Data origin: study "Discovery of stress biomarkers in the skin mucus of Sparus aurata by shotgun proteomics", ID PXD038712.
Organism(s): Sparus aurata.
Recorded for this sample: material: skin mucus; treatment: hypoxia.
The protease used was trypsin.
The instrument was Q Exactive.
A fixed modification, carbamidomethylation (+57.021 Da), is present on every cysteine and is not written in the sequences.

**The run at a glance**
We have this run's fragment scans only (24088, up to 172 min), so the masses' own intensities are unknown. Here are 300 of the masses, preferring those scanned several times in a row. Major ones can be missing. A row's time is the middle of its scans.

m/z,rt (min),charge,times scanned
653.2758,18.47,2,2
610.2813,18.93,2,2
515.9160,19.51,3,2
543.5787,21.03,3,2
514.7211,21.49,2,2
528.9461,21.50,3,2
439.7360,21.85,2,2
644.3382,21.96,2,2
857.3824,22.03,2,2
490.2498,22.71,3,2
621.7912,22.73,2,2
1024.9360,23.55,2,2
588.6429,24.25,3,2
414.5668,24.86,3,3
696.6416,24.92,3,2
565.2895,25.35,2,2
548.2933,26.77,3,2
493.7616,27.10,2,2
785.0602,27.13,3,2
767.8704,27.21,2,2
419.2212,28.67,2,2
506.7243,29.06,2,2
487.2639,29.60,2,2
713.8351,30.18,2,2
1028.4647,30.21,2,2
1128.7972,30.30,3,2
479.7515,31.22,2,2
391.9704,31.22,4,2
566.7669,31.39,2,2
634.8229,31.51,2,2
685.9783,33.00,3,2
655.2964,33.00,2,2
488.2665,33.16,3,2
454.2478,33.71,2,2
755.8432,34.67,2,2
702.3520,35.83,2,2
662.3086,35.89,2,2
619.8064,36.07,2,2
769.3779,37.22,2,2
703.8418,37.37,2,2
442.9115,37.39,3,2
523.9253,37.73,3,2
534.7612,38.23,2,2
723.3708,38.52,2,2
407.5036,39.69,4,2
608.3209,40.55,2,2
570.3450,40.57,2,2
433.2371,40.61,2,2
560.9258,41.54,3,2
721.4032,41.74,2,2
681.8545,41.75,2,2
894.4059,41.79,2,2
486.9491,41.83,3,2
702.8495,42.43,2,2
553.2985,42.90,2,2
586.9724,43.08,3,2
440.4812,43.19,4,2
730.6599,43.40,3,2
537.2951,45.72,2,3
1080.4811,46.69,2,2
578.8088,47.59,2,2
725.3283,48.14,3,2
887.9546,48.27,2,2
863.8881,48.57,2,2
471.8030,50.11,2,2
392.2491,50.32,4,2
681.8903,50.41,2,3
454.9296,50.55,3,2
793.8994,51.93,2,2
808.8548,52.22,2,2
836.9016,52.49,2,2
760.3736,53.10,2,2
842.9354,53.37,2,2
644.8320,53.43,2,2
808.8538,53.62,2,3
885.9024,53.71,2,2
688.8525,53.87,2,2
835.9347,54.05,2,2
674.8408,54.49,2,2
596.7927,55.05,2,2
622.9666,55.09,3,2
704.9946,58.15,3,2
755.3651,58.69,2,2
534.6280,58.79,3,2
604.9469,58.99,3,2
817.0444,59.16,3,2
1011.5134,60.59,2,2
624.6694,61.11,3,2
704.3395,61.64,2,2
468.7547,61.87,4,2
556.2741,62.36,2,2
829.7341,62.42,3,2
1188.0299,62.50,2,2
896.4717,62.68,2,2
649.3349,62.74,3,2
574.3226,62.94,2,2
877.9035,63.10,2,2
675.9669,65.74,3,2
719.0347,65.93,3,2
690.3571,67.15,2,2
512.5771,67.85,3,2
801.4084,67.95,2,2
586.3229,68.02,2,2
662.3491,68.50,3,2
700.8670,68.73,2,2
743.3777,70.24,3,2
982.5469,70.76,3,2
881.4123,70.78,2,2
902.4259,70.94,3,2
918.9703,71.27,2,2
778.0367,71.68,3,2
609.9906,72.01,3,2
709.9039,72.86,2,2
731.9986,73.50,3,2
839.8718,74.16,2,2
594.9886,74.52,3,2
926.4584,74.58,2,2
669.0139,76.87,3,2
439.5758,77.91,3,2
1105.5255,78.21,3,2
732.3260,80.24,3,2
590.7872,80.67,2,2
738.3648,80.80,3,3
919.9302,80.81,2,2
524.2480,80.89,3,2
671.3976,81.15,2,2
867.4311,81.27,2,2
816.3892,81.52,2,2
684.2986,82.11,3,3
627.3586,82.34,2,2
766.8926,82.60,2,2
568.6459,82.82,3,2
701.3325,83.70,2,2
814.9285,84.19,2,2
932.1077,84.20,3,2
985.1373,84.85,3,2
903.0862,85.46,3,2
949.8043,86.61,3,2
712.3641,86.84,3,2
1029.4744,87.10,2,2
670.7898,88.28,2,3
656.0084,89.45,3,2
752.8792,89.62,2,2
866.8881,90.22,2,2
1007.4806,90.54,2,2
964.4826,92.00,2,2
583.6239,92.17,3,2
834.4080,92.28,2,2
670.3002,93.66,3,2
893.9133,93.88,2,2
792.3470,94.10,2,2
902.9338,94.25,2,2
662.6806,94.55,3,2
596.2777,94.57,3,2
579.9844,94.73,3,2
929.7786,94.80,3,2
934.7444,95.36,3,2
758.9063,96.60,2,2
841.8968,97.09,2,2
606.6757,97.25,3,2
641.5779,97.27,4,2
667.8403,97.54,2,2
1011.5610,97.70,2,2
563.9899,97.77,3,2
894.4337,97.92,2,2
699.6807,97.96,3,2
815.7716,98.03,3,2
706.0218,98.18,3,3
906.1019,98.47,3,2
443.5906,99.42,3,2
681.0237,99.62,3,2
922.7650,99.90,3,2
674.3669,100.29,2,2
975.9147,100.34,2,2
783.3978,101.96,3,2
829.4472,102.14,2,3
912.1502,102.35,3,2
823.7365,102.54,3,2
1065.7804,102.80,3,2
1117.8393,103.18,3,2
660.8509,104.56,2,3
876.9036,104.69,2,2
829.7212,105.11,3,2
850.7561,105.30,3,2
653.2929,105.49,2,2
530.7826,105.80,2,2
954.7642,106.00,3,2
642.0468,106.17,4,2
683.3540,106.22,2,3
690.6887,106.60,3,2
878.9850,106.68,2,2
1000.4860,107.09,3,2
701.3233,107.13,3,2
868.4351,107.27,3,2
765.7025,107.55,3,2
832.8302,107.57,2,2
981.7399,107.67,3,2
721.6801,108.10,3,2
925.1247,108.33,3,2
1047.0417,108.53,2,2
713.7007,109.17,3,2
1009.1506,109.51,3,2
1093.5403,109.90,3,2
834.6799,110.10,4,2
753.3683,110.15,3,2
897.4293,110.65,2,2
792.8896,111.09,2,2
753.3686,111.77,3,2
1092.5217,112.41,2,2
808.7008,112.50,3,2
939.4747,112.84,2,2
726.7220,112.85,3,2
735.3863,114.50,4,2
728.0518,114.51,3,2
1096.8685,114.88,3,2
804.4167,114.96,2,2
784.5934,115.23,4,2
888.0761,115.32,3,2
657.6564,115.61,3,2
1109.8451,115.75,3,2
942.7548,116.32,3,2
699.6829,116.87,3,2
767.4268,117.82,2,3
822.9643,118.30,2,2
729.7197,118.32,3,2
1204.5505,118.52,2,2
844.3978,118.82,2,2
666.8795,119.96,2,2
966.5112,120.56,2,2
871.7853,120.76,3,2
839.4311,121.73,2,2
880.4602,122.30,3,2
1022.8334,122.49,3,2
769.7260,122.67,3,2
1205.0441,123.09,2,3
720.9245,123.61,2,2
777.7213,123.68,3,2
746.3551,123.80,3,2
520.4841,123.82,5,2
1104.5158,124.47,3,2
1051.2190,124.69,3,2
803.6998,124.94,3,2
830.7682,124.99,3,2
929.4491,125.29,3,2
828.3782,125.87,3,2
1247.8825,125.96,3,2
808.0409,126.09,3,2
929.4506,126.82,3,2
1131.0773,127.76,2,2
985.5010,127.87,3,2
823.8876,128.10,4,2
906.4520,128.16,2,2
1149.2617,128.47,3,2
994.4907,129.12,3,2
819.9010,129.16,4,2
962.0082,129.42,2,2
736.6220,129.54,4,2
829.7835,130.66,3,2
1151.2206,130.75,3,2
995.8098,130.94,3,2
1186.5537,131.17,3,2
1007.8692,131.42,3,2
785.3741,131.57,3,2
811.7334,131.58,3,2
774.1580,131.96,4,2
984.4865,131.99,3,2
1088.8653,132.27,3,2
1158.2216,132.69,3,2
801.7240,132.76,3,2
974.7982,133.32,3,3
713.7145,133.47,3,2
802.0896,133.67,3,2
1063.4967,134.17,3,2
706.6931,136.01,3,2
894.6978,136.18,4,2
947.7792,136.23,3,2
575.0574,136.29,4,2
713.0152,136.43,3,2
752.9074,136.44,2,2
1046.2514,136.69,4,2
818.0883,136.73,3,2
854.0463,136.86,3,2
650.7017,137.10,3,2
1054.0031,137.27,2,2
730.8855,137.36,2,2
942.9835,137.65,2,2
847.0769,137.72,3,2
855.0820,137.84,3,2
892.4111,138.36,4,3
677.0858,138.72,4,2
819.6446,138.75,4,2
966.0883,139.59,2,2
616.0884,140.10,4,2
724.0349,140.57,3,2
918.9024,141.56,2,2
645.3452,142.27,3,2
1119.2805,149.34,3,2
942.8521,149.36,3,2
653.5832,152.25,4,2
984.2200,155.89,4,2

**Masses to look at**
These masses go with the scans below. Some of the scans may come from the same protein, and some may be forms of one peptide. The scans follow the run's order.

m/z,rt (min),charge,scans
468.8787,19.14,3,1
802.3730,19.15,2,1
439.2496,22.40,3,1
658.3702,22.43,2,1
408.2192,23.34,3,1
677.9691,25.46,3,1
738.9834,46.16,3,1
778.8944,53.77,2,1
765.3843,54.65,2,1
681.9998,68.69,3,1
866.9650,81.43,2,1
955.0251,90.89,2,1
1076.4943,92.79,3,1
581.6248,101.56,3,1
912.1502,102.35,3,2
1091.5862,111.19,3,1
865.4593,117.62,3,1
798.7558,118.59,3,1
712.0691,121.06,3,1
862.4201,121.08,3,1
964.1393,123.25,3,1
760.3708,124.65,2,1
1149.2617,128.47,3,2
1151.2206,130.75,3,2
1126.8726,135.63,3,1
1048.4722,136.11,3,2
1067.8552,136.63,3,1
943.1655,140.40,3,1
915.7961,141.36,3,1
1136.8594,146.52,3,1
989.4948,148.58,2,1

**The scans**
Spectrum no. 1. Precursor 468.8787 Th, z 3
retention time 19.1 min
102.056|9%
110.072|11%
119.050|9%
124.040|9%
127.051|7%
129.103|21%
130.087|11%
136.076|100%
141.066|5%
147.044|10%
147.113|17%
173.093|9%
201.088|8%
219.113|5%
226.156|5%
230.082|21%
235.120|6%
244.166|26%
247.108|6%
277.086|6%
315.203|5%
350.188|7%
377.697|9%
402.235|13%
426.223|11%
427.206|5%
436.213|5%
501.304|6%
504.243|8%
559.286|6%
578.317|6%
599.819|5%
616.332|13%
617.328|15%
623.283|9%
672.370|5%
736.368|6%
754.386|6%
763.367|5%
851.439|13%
Leading candidate: YM(ox)ENPHLNNEK
Match probability: 99%
From: Methyltransferase-like protein 27 (LOC115591624, A0A671UQD7)
Ions assigned: immonium Y = 136.076; y1-H2O = 129.103; y1 = 147.113; y5 = 617.328; y7 = 851.439; immonium H = 110.072; y7²⁺ = 426.223; y1-NH3 = 130.087; immonium E = 102.056; y6²⁺ = 377.697; y4 = 504.243; b2-CH4SO = 247.108; y6 = 754.386; int M(ox)E = 277.086; int PH = 235.120

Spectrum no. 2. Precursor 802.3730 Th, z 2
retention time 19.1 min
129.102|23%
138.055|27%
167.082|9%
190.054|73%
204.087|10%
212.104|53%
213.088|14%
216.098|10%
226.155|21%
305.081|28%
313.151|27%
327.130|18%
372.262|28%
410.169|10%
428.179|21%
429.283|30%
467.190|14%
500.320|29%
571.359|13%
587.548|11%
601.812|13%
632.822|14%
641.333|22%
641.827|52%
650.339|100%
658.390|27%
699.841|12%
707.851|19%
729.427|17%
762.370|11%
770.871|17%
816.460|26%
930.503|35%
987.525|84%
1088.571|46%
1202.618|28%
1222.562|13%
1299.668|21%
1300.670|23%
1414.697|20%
Leading candidate: (ac)-M(ox)DPNTGNSASAAGPKK
Match probability: 99%
From: Diaphanous related formin 1 (DIAPH1, A0A671UCZ0)
Ions assigned: y14²⁺ = 650.339; y11 = 987.525; b1 = 190.054; int PN = 212.104; y14-NH3²⁺ = 641.827; y12 = 1088.571; y10 = 930.503; y4 = 429.283; y5 = 500.320; b2 = 305.081; y13 = 1202.618; y3 = 372.262; y7 = 658.390; int PNT = 313.151; y9 = 816.460; y14 M+1 = 1300.670; y1-H2O = 129.102; y14-H2O²⁺ = 641.333; y14 = 1299.668; int DPNT = 428.179; int PK = 226.155; y15 = 1414.697; y15²⁺ = 707.851; int DPN = 327.130; y8 = 729.427; int DP = 213.088; y6 = 571.359; y13²⁺ = 601.812; int NT = 216.098

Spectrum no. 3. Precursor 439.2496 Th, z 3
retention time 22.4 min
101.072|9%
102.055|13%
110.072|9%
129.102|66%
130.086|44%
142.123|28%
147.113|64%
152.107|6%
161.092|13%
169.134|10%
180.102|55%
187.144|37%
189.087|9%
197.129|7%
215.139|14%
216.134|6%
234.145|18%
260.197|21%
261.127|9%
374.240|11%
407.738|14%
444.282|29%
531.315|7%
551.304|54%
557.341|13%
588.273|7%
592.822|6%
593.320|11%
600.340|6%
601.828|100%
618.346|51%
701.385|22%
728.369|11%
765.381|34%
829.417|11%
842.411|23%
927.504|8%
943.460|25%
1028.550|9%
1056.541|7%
Leading candidate: ITSNERLQNLK
Match probability: 99%
From: N-acetylgalactosamine kinase (GALK2, A0A671VW67)
Ions assigned: y10²⁺ = 601.828; y1-H2O = 129.102; y1 = 147.113; y9²⁺ = 551.304; y1-NH3 = 130.086; a2 = 187.144; y2 = 260.197; b2 = 215.139; immonium E = 102.055; int TS-CO = 161.092; y10-NH3²⁺ = 593.320; y3 = 374.240; a9 = 1028.550; int TS = 189.087; immonium Q = 101.072; b2-H2O = 197.129; b9 = 1056.541; y10-H2O²⁺ = 592.822

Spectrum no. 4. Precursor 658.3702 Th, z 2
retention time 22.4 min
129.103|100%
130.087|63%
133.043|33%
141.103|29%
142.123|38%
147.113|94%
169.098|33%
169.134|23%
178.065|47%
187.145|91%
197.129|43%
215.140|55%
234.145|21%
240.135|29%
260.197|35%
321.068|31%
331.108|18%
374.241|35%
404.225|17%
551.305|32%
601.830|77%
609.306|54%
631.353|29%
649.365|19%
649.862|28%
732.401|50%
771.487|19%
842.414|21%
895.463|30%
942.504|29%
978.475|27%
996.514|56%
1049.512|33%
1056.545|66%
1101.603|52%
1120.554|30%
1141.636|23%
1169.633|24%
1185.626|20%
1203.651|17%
Same neutral mass as scan 3, in a different charge state and at about the same time. Shared peaks include that scan's b2, b9, y1, y2, y3, y9²⁺ and y10²⁺.
Leading candidate: ITSNERLQNLK
Match probability: 99%
From: N-acetylgalactosamine kinase (GALK2, A0A671VW67)
Ions assigned: y1-H2O = 129.103; y1 = 147.113; a2 = 187.145; y10²⁺ = 601.830; b9 = 1056.545; y1-NH3 = 130.087; b2 = 215.140; y9 = 1101.603; b2-H2O = 197.129; y3 = 374.241; y2 = 260.197; y9²⁺ = 551.305; b8 = 942.504; prec-NH3²⁺ = 649.862; b10 = 1169.633; a10 = 1141.636; y10-NH3 = 1185.626; prec-H2O²⁺ = 649.365; y6 = 771.487

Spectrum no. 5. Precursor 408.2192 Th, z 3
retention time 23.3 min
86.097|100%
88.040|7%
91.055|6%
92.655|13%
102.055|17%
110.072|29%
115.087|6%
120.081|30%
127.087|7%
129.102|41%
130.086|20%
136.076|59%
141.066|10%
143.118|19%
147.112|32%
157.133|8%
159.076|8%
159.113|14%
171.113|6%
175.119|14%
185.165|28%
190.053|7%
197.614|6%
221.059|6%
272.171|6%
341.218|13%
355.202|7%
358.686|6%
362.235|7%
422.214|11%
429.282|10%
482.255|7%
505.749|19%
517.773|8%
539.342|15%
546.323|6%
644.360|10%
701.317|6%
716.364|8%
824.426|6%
Leading candidate: VIGEDGRSVYK
Match probability: 90%
From: Serine/threonine-protein kinase TBK1 (TBK1, A0A671WL41)
Ions assigned: immonium L/I = 86.097; immonium Y = 136.076; y1-H2O = 129.102; y1 = 147.112; a2 = 185.165; y1-NH3 = 130.086; y9²⁺ = 505.749; int IG-CO = 143.118; immonium E = 102.055; y6²⁺ = 355.202; immonium D = 88.040; int IG = 171.113; y7 = 824.426

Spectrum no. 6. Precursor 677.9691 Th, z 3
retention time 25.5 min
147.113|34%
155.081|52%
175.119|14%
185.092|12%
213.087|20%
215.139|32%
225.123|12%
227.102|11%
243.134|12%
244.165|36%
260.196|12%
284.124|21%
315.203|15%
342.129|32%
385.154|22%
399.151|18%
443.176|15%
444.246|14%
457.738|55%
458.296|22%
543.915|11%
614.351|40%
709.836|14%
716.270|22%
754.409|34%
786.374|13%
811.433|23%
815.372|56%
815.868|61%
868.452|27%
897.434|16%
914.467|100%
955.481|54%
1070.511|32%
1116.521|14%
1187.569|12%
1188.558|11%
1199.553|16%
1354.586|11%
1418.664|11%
Leading candidate: ELCPDETASDPAARNEEK
Match probability: 90%
From: Apolipoprotein M (A0A671U4N2)
Ions assigned: y8 = 914.467; y15²⁺ M+1 = 815.868; y15²⁺ = 815.372; y8²⁺ = 457.738; y1 = 147.113; a2 = 215.139; int PDE = 342.129; b3-H2O = 385.154; int DPA = 284.124; y8-NH3 = 897.434; int PDET = 443.176; y10 = 1116.521; b2-H2O = 225.123; b2 = 243.134; y11 = 1187.569; y15³⁺ = 543.915

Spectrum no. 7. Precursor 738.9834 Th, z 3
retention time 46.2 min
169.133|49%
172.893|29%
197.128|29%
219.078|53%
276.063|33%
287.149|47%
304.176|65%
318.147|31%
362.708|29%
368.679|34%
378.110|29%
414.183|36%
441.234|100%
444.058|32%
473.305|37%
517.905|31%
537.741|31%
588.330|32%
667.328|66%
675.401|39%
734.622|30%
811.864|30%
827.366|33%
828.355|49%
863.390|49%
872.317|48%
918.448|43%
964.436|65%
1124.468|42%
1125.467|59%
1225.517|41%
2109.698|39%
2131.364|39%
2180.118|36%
Leading candidate: FRHPECYTCTDCDVNLK
Match probability: 99%
From: PDZ and LIM domain 1 (elfin) (PDLIM1, A0A671XU00)
Ions assigned: b3 = 441.234; b5 = 667.328; y8 = 964.436; b2 = 304.176; y7 = 863.390; b2-NH3 = 287.149; y9 = 1124.468; y10 = 1225.517; y4 = 473.305; b6²⁺ = 414.183; b6 = 827.366; int DC = 276.063; y5 = 588.330

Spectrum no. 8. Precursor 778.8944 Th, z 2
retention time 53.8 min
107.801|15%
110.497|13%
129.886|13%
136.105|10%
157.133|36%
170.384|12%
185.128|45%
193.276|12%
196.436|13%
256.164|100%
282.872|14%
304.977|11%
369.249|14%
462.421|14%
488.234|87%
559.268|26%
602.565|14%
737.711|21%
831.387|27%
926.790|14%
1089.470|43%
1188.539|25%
Leading candidate: ALALVEESGQAPEDK
Match probability: 99%
From: Zmp:0000000624 (C7orf50, A0A671WJ01)
Ions assigned: b3 = 256.164; y4 = 488.234; b2 = 185.128; y10 = 1089.470; a2 = 157.133; y8 = 831.387; y5 = 559.268; y11 = 1188.539; b4 = 369.249

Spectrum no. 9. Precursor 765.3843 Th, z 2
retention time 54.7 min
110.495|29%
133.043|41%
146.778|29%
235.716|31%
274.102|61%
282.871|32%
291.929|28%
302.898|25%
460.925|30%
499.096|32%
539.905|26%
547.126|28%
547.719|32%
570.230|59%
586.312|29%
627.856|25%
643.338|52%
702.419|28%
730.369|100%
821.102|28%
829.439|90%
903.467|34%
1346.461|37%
Leading candidate: ELCQGLVSGPGGVEK
Match probability: 90%
From: Nucleoporin 205 (NUP205, A0A671U7X7)
Ions assigned: y8 = 730.369; y9 = 829.439; b5-H2O = 570.230; y7 = 643.338; immonium C(cam) = 133.043; y6 = 586.312

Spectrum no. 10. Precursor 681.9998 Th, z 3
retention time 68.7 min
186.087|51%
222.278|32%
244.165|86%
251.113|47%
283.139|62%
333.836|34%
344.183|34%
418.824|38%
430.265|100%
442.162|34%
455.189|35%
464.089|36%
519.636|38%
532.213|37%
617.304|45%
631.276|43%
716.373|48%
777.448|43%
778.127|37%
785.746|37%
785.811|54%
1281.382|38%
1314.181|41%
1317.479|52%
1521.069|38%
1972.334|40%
Leading candidate: IVCEELGSPANSAVNCVPK
Match probability: 60%
From: Phosphoglucomutase 1 (efcab7, A0A671W698), if the peptide is right
Ions assigned: y2 = 244.165; y6 = 716.373; y5 = 617.304; b5 = 631.276

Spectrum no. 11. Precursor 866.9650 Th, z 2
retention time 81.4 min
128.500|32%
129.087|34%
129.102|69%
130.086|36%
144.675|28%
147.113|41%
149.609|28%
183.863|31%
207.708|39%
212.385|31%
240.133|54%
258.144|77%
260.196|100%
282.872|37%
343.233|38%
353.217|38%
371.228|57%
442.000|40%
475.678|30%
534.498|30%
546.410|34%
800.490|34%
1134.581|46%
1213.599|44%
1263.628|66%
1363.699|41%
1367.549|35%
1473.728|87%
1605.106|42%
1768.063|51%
Leading candidate: LGSLVENNERVFDLK
Match probability: 90%
From: Eukaryotic translation initiation factor 3 subunit C (EIF3C, A0A671YKL5)
Ions assigned: y2 = 260.196; b13 = 1473.728; b3 = 258.144; y1-H2O = 129.102; y10 = 1263.628; b4 = 371.228; b3-H2O = 240.133; y9 = 1134.581; y1 = 147.113; a4 = 343.233; b4-H2O = 353.217; y1-NH3 = 130.086

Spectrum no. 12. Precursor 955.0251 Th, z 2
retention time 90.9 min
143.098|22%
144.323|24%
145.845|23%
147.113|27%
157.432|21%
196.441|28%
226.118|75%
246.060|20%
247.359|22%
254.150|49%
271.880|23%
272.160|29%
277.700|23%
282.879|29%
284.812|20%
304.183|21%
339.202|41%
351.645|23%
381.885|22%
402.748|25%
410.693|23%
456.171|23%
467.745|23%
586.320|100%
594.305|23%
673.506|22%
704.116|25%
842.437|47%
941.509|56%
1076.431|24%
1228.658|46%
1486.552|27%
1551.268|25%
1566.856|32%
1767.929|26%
Leading candidate: LSAAPQLSSLVGAQPNVEK
Match probability: 90%
From: 2-oxoglutarate dehydrogenase complex component E1 (OGDH, A0A671TLU4)
Ions assigned: y5 = 586.320; y9 = 941.509; b3-H2O = 254.150; y8 = 842.437; y12 = 1228.658; int PQL = 339.202; y15 = 1566.856; b3 = 272.160; y1 = 147.113

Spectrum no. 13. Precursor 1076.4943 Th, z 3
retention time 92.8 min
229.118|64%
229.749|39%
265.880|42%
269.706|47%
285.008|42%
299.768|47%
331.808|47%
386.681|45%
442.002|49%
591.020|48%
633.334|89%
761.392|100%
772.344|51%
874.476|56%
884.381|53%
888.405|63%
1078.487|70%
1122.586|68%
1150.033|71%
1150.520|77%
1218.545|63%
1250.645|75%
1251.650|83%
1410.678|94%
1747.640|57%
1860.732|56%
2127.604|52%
Leading candidate: EAVEYLSHPEENYQQCGATFIQHTTFK
Match probability: 90%
From: Plakophilin 1 (PKP1, A0A671YI06)
Ions assigned: y6 = 761.392; y12 = 1410.678; y5 = 633.334; y11 M+1 = 1251.650; y11 = 1250.645; y19²⁺ = 1150.033; y9 = 1122.586; int VE = 229.118; y20²⁺ = 1218.545; y7 = 874.476; b13-H2O²⁺ = 772.344

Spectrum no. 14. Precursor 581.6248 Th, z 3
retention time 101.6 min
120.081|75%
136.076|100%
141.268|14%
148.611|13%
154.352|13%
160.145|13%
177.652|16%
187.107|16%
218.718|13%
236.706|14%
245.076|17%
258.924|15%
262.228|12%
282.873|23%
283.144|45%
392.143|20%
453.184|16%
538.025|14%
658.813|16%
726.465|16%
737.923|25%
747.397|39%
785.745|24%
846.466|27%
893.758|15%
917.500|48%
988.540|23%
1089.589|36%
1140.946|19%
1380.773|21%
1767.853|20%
Leading candidate: YFEDVTAAVSELRDK
Match probability: 50%
Competing matches: YFEDVTAAVTEVRDK - 40%
Different peptides fit this precursor.
From: Tripartite motif-containing protein 16-like (A0A671WRW1), if the peptide is right
Ions assigned under the best match: immonium Y = 136.076; immonium F = 120.081; y8 = 917.500; a2 = 283.144; y6 = 747.397; y10 = 1089.589; y7 = 846.466; y9 = 988.540; int FED = 392.143; int ED = 245.076; int VS = 187.107

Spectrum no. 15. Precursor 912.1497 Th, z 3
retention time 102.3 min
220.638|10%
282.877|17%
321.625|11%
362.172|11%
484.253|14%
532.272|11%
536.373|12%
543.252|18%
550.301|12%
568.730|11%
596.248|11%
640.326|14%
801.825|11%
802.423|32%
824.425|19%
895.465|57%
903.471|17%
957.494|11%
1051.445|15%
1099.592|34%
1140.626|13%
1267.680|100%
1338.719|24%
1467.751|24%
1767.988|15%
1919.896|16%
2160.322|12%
Leading candidate: PSRSDPALAPAFSVAPAPVTPSAQIMR
Match probability: 90%
From: Plakophilin 1 (PKP1, A0A671YI06)
Ions assigned: y12 = 1267.680; b9 = 895.465; y10 = 1099.592; y7 = 802.423; b15 = 1467.751; y13 = 1338.719; b8 = 824.425; b5 = 543.252; y8 = 903.471; b13-H2O²⁺ = 640.326; y10²⁺ = 550.301

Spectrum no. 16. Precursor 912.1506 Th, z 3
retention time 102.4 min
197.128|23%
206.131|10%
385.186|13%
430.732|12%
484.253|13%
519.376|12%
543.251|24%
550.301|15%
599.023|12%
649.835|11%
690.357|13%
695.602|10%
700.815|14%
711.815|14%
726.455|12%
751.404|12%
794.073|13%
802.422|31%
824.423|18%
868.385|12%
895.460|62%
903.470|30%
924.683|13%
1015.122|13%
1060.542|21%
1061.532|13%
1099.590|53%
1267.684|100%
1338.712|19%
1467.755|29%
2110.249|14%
The same precursor as scan 15 and at about the same time. The peaks in common include scan 15's b9, b15, y7, y8, y10, y10²⁺, y12 and y13.
Leading candidate: PSRSDPALAPAFSVAPAPVTPSAQIMR
Match probability: 90%
From: Plakophilin 1 (PKP1, A0A671YI06)
Ions assigned: y12 = 1267.684; b9 = 895.460; y10 = 1099.590; y7 = 802.422; y8 = 903.470; b15 = 1467.755; b5 = 543.251; int PV = 197.128; y13 = 1338.712; b8 = 824.423; y10²⁺ = 550.301

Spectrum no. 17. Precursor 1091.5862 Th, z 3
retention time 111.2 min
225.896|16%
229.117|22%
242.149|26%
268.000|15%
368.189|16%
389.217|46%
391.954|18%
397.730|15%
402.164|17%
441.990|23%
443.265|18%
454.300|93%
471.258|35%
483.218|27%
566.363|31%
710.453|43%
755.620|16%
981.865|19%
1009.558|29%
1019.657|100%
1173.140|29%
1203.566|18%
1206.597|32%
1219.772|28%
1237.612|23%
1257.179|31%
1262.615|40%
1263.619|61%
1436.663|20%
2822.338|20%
Leading candidate: QLFVEGSPAPSAAPAAQDQGMSIPVIGAKPPIK
Match probability: 60%
From: polynucleotide adenylyltransferase (PAPOLG, A0A671VLF1), if the peptide is right
Ions assigned: y10 = 1019.657; y4 = 454.300; b3 = 389.217; y7 = 710.453; b4-NH3 = 471.258; int PVIGAK = 566.363; y20²⁺ = 1009.558; y12 = 1219.772; int PAAQD = 483.218; b2 = 242.149; b13-H2O = 1237.612; int VE = 229.117; int PAAQ = 368.189

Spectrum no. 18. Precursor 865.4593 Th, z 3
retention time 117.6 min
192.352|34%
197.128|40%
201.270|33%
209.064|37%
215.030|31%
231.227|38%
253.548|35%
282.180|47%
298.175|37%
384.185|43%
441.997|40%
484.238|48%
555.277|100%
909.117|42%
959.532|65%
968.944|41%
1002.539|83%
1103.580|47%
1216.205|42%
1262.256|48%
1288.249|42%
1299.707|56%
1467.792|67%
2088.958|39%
Leading candidate: SDPALAPAFSVAPAPVTPSAQIMR(cit)AK
Match probability: 55%
From: Plakophilin 1 (PKP1, A0A671YI06), if the peptide is right
Ions assigned: b6 = 555.277; y9 = 1002.539; y14 = 1467.792; y12 = 1299.707; b5 = 484.238; y10 = 1103.580; int PAL = 282.180; int PSAQ = 384.185; int PVT = 298.175

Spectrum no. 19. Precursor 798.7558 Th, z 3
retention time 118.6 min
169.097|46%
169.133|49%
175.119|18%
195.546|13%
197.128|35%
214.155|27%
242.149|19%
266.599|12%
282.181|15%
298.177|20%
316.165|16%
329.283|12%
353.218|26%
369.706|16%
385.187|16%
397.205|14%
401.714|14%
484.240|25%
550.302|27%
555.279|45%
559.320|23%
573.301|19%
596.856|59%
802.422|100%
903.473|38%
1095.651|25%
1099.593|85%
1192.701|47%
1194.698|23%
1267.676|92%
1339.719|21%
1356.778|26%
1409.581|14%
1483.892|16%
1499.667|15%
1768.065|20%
Compared with scan 15, the neutral mass is about 340.18 Da lighter. The peaks in common include that scan's y7, y8, y10, y10²⁺ and y12. Moved by the same mass: that scan's b8 to 484.240 (b5 here), b9 to 555.279 (b6 here).
Leading candidate: SDPALAPAFSVAPAPVTPSAQIMR
Match probability: 90%
From: Plakophilin 1 (PKP1, A0A671YI06)
Ions assigned: y7 = 802.422; y12 = 1267.676; y10 = 1099.593; int PV-CO = 169.133; int PA = 169.097; b6 = 555.279; y8 = 903.473; int PV = 197.128; int QI-CO = 214.155; y10²⁺ = 550.302; int PALA = 353.218; b5 = 484.240; int PVT = 298.177; int PAFSVA = 573.301; int QI = 242.149; y1 = 175.119; int PAF = 316.165; int PAL = 282.181; y7²⁺ = 401.714

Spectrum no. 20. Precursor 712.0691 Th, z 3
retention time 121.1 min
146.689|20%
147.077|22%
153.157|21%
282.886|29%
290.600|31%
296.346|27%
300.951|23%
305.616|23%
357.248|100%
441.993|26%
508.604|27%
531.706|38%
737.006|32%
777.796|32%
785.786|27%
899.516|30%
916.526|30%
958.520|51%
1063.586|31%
Leading candidate: VFRLPTTTFIGGSESALPLK
Match probability: 60%
From: 2-oxoglutarate dehydrogenase complex component E1 (OGDH, A0A671TLU4), if the peptide is right
Ions assigned: y3 = 357.248; y10 = 958.520; b9 = 1063.586; b8 = 916.526; b8-NH3 = 899.516

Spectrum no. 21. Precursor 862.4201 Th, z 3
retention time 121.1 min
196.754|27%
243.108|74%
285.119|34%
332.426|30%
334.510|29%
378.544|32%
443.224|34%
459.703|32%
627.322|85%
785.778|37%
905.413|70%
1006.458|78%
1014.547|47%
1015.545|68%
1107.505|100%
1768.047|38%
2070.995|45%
Leading candidate: NGALSPSPTSPGPTTLTTYDFASFR
Match probability: 90%
From: Plakophilin 1 (PKP1, A0A671YI06)
Ions assigned: y9 = 1107.505; y8 = 1006.458; b3 = 243.108; y7 = 905.413; b5 = 443.224

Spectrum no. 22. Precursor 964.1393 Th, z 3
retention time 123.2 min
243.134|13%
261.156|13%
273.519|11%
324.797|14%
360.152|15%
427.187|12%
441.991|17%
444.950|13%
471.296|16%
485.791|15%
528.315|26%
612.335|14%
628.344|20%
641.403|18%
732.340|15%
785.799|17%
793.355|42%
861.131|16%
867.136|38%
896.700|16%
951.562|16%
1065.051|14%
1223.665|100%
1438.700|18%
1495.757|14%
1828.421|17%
Leading candidate: GSNTCELIFEDCKIPEENILGPLNK
Match probability: 90%
From: Isovaleryl-CoA dehydrogenase, mitochondrial (IVD, A0A671YL62)
Ions assigned: y11 = 1223.665; y5 = 528.315; y6 = 641.403; y4 = 471.296; b4 = 360.152; y18²⁺ = 1065.051; y11²⁺ = 612.335; int EL = 243.134; y2 = 261.156

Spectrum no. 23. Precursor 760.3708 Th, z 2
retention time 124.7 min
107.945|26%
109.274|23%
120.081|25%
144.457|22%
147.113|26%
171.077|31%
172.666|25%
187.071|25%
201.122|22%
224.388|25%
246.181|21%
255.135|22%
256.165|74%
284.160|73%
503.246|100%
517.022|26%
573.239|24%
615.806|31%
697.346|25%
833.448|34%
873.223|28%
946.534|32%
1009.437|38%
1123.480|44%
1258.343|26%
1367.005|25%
Leading candidate: (ac)-AGLINFEDENEVK
Match probability: 99%
From: Cytochrome c oxidase assembly factor 7 (COA7, A0A671V8S5)
Ions assigned: a3 = 256.165; b3 = 284.160; y9 = 1123.480; y8 = 1009.437; b2 = 171.077; y1 = 147.113; immonium F = 120.081; y2 = 246.181

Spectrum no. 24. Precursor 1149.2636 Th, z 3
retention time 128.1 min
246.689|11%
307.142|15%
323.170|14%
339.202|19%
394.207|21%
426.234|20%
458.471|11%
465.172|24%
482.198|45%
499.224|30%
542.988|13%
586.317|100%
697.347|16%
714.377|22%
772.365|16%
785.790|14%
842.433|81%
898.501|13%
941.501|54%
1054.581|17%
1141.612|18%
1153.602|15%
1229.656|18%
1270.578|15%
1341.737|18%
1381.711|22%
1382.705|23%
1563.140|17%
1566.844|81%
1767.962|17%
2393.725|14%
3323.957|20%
Against scan 12, this peptide measures about 1536.73 Da heavier. Recurring here: that scan's y5, y8, y9 and y15.
Leading candidate: NANAGAPPGAAYQSPLGLSAAPQLSSLVGAQPNVEK
Match probability: 90%
From: 2-oxoglutarate dehydrogenase complex component E1 (OGDH, A0A671TLU4)
Ions assigned: y5 = 586.317; y8 = 842.433; y15 = 1566.844; y9 = 941.501; b6-NH3 = 482.198; b6 = 499.224; y6 = 714.377; int PPGAA = 394.207; int QSPL = 426.234; int PQL = 339.202; y11 = 1141.612; y13 = 1341.737; y10 = 1054.581; y6-NH3 = 697.347; b14 = 1270.578; int GAPP = 323.170

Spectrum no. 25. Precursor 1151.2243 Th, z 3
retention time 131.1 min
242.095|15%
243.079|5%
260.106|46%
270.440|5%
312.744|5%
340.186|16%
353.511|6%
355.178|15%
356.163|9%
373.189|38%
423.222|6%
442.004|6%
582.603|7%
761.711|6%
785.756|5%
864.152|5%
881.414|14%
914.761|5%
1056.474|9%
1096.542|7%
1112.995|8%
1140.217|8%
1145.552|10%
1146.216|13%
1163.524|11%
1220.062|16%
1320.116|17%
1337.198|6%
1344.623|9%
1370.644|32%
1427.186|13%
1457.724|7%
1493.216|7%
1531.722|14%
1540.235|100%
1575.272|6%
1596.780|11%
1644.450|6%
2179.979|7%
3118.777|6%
Leading candidate: QMLPELTSLLTNPREMGNSDETIASTCSTVR
Match probability: 90%
From: Plakophilin 1 (PKP1, A0A671YI06)
Ions assigned: y28²⁺ = 1540.235; b2 = 260.106; b3 = 373.189; y25²⁺ = 1370.644; y24²⁺ = 1320.116; int LPE = 340.186; y22²⁺ = 1220.062; b2-H2O = 242.095; b3-H2O = 355.178; y28-NH3²⁺ = 1531.722; y8 = 881.414; y26²⁺ = 1427.186; y29²⁺ = 1596.780; y21²⁺ = 1163.524; prec-NH3³⁺ = 1145.552; b3-NH3 = 356.163; y20²⁺ = 1112.995; b2-NH3 = 243.079

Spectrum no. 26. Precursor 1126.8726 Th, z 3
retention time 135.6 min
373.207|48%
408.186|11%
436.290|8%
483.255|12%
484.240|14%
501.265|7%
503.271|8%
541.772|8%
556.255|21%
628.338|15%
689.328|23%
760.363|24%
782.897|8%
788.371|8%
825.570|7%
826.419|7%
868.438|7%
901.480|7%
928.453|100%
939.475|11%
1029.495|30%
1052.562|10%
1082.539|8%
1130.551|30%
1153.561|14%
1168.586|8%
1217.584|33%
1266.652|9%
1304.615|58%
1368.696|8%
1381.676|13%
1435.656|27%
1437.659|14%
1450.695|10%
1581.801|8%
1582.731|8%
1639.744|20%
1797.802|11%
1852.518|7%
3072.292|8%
Leading candidate: DVPKPLSTDEALDSLSAGFMSSTTPAAGMQPEK
Match probability: 99%
From: Calpastatin (cast, A0A671UB68)
Ions assigned: y9 = 928.453; y13 = 1304.615; y3 = 373.207; y12 = 1217.584; y11 = 1130.551; y10 = 1029.495; y14 = 1435.656; y7 = 760.363; y6 = 689.328; int PAAGMQ = 556.255; y16 = 1639.744; y4-NH3 = 484.240; b11 = 1153.561; b13 = 1381.676; y4-H2O = 483.255; y18 = 1797.802; b14-H2O = 1450.695; b12 = 1266.652; b15-NH3²⁺ = 782.897; int PKPL = 436.290; b10²⁺ = 541.772; b15 = 1581.801; y15 = 1582.731; b10 = 1082.539; y4 = 501.265

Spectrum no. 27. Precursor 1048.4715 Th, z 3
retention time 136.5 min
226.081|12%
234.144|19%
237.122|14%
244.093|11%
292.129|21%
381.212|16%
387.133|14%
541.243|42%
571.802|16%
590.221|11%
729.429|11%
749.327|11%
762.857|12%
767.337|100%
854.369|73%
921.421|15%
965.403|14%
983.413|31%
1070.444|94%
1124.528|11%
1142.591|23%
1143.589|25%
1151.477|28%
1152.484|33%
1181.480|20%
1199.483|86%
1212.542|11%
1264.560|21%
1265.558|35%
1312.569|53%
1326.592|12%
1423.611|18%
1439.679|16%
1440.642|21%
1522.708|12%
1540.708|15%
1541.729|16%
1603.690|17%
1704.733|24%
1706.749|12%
Leading candidate: SVENCVCILHNLTYQLESESPECFSK
Match probability: 99%
From: Plakophilin 1 (PKP1, A0A671YI06)
Ions assigned: y6 = 767.337; y9 = 1070.444; y10 = 1199.483; y7 = 854.369; y11 = 1312.569; y4 = 541.243; y8 = 983.413; y14 = 1704.733; y12 = 1440.642; int YQ = 292.129; y10-H2O = 1181.480; y2 = 234.144; y12-NH3 = 1423.611; y13 = 1603.690; b12 = 1439.679; y3 = 381.212; b13 = 1540.708; y8-H2O = 965.403; int PEC = 387.133; b13-H2O = 1522.708; b11 = 1326.592; int EN-H2O = 226.081; b10 = 1212.542; int EN = 244.093; b5 = 590.221; y6-H2O = 749.327

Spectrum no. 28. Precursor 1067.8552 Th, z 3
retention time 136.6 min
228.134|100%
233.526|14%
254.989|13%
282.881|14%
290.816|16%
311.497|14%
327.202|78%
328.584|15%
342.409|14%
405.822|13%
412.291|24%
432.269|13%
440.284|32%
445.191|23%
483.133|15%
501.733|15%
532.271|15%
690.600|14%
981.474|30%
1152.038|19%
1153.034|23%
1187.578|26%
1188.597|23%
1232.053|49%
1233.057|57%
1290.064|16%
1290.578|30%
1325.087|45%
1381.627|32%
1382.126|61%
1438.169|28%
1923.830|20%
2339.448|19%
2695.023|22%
Leading candidate: INVLLADCPEDFTTRPGDYTNTLFICR
Match probability: 90%
From: DIS3-like exonuclease 2 (dis3l2, A0A671VHZ4)
Ions assigned: b2 = 228.134; b3 = 327.202; y23²⁺ M+1 = 1382.126; y20²⁺ = 1232.053; y22²⁺ = 1325.087; y23²⁺ = 1381.627; b4 = 440.284; y16²⁺ = 981.474; y24²⁺ = 1438.169; y9 = 1187.578; a4 = 412.291; y19²⁺ = 1152.038

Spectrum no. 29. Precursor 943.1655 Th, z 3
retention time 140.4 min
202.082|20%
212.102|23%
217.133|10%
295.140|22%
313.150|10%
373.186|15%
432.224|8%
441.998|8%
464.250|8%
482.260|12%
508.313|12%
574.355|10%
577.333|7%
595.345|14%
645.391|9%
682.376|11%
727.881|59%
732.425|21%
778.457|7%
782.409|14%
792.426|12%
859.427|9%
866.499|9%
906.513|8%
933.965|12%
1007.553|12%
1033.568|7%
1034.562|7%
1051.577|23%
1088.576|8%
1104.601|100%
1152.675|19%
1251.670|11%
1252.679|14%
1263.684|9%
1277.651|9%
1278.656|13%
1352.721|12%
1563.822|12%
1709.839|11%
Leading candidate: SPPSLISLAGGAPNPNTFPFQSASIQVK via the M+2 peak
Match probability: 75%
Competing matches: SPPSLISLAGGAPN(deam)PNTFPFQSASIQVK via the M+1 peak - 10%
The 1 Da shift has two readings: isotope or deamidation.
From: Kynurenine/alpha-aminoadipate aminotransferase, mitochondrial (AADAT, A0A671W152)
Ions assigned under the best match: y10 = 1104.601; b12 = 1051.577; int PN = 212.102; int PNT-H2O = 295.140; y7 = 732.425; int PFQ = 373.186; y14²⁺ = 782.409; b6 = 595.345; y11 M+1 = 1252.679; y12 = 1352.721; y14 = 1563.822; y9 = 1007.553; int PPSLI = 508.313; b5 = 482.260; y11 = 1251.670; b7 = 682.376; y5 = 574.355; int PNT = 313.150; b9 = 866.499; y6 = 645.391; b5-H2O = 464.250; b12-H2O M+1 = 1034.562; b6-H2O = 577.333; b12-H2O = 1033.568

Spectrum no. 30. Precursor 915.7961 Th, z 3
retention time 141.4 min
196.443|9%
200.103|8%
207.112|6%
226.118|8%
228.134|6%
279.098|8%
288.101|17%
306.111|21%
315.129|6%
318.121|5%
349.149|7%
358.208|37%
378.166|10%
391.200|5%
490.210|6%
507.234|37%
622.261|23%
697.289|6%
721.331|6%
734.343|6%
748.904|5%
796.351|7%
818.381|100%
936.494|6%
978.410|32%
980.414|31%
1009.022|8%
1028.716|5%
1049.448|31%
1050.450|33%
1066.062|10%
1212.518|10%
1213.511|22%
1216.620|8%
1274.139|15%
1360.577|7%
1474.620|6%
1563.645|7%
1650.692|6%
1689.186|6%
Leading candidate: AQDTAELFFEDVRLPGDAILGEPNK
Match probability: 60%
From: Long-chain specific acyl-CoA dehydrogenase, mitochondrial (ACADL, A0A671WYB1), if the peptide is right
Ions assigned: y3 = 358.208; b2 = 200.103; y18²⁺ = 1009.022; b3 = 315.129
Likely co-fragmented peptide: SSMIYDVINASSNFYACPVDTACR (3+), giving b3 = 306.111; y4 = 507.234; y5 = 622.261; b6 = 697.289; y6 = 721.331; b7 = 796.351; y7 = 818.381; y8 = 978.410; y9 = 1049.448; y10 = 1212.518

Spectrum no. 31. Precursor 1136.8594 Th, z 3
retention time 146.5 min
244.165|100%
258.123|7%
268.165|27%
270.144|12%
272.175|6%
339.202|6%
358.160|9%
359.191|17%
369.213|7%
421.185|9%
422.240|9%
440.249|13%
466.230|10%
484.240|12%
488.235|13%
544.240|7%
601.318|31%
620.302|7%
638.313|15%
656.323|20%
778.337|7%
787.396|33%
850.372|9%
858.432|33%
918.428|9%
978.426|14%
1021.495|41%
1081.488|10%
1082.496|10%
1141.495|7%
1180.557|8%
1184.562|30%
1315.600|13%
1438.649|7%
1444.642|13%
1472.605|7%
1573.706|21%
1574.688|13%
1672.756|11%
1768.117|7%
Leading candidate: TAPVASEPFLNGTSSNYVEEMYYAWLEDPK
Match probability: 99%
From: 2-oxoglutarate dehydrogenase complex component E1 (OGDH, A0A671TLU4)
Ions assigned: y2 = 244.165; y8 = 1021.495; y7 = 858.432; y6 = 787.396; y5 = 601.318; y9 = 1184.562; int APV = 268.165; b7 = 656.323; y3 = 359.191; b7-H2O = 638.313; y4 = 488.235; b5 = 440.249; y11 = 1444.642; y10 = 1315.600; int PVASE = 484.240; b3 = 270.144; y13 = 1672.756; int VEE = 358.160; int YAW = 421.185; b5-H2O = 422.240; b4 = 369.213; int AW = 258.123; y19²⁺ = 1141.495; y12-H2O²⁺ = 778.337; int WLED = 544.240; int APVA = 339.202

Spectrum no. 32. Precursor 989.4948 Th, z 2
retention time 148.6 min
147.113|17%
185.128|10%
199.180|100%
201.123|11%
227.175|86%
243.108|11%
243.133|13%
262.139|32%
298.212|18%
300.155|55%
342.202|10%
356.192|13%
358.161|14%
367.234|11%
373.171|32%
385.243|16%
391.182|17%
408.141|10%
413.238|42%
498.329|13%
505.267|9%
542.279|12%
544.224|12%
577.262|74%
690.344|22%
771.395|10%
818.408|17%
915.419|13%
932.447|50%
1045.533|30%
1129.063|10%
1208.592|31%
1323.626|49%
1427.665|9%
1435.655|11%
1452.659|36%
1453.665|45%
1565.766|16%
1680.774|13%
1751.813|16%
Leading candidate: LLADLEDYLNQLWEDK
Match probability: 99%
From: Eukaryotic translation initiation factor 3 subunit C (EIF3C, A0A671YKL5)
Ions assigned: a2 = 199.180; b2 = 227.175; y4 = 577.262; int LAD = 300.155; y7 = 932.447; y10 = 1323.626; y11 M+1 = 1453.665; b4 = 413.238; y11 = 1452.659; y2 = 262.139; y3-H2O = 373.171; y9 = 1208.592; y8 = 1045.533; y5 = 690.344; b3 = 298.212; y3 = 391.182; y6 = 818.408; y1 = 147.113; a4 = 385.243; y14 = 1751.813; int DLE = 358.161; int LNQ = 356.192; y7-NH3 = 915.419; int LE = 243.133; y13 = 1680.774; int NQ = 243.108; int LA = 185.128; int EDY = 408.141

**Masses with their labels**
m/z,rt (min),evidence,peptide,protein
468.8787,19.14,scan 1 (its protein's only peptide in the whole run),YM(ox)ENPHLNNEK,Methyltransferase-like protein 27 (A0A671UQD7) (rests on one peptide)
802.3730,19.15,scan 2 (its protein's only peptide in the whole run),(ac)-M(ox)DPNTGNSASAAGPKK,DIAPH1 (rests on one peptide)
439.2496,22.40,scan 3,ITSNERLQNLK,GALK2
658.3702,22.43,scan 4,ITSNERLQNLK,GALK2
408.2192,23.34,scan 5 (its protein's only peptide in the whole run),VIGEDGRSVYK,TBK1 (rests on one peptide)
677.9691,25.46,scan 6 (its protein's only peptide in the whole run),ELCPDETASDPAARNEEK,Apolipoprotein M (A0A671U4N2) (rests on one peptide)
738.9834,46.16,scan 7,FRHPECYTCTDCDVNLK,PDLIM1
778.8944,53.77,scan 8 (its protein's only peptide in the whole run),ALALVEESGQAPEDK,C7orf50 (rests on one peptide)
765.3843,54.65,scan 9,ELCQGLVSGPGGVEK,NUP205
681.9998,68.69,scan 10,IVCEELGSPANSAVNCVPK (uncertain),"efcab7, if the peptide is right"
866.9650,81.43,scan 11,LGSLVENNERVFDLK,EIF3C
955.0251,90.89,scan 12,LSAAPQLSSLVGAQPNVEK,OGDH
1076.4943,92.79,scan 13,EAVEYLSHPEENYQQCGATFIQHTTFK,PKP1
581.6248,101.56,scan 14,YFEDVTAAVSELRDK (only a guess),"Tripartite motif-containing protein 16-like (A0A671WRW1), if the peptide is right"
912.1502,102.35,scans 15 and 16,PSRSDPALAPAFSVAPAPVTPSAQIMR,PKP1
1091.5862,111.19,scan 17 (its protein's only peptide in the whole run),QLFVEGSPAPSAAPAAQDQGMSIPVIGAKPPIK (uncertain),"PAPOLG, if the peptide is right (rests on one peptide)"
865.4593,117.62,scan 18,SDPALAPAFSVAPAPVTPSAQIMR(cit)AK (uncertain),"PKP1, if the peptide is right"
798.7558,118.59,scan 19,SDPALAPAFSVAPAPVTPSAQIMR,PKP1
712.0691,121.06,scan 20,VFRLPTTTFIGGSESALPLK (uncertain),"OGDH, if the peptide is right"
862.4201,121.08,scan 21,NGALSPSPTSPGPTTLTTYDFASFR,PKP1
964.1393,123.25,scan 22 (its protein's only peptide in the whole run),GSNTCELIFEDCKIPEENILGPLNK,IVD (rests on one peptide)
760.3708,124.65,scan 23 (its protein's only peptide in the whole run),(ac)-AGLINFEDENEVK,COA7 (rests on one peptide)
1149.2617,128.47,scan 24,NANAGAPPGAAYQSPLGLSAAPQLSSLVGAQPNVEK,OGDH
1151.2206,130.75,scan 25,QMLPELTSLLTNPREMGNSDETIASTCSTVR,PKP1
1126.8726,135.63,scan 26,DVPKPLSTDEALDSLSAGFMSSTTPAAGMQPEK,cast
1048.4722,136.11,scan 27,SVENCVCILHNLTYQLESESPECFSK,PKP1
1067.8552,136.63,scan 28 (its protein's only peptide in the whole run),INVLLADCPEDFTTRPGDYTNTLFICR,dis3l2 (rests on one peptide)
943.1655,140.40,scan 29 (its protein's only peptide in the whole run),SPPSLISLAGGAPNPNTFPFQSASIQVK via the M+2 peak (uncertain),AADAT (rests on one peptide)
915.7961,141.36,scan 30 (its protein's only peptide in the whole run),AQDTAELFFEDVRLPGDAILGEPNK (uncertain),"ACADL, if the peptide is right (rests on one peptide)"
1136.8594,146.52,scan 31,TAPVASEPFLNGTSSNYVEEMYYAWLEDPK,OGDH
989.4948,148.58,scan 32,LLADLEDYLNQLWEDK,EIF3C

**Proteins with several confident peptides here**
- Scans 11 and 32: 2 peptides of Eukaryotic translation initiation factor 3 subunit C (EIF3C, A0A671YKL5). These scans cover residues 108-123 and 861-875 of its 941 residues.
- Scans 12, 24 and 31: 3 peptides of 2-oxoglutarate dehydrogenase complex component E1 (OGDH, A0A671TLU4). These scans cover residues 41-70 and 82-117 of its 1018 residues. Scan 20 may belong here too.
- Scans 13, 15, 16, 19, 21, 25 and 27: 6 peptides of Plakophilin 1 (PKP1, A0A671YI06). These scans cover residues 53-77, 140-166, 250-276, 449-474 and 616-646 of its 727 residues. Scan 18 may belong here too.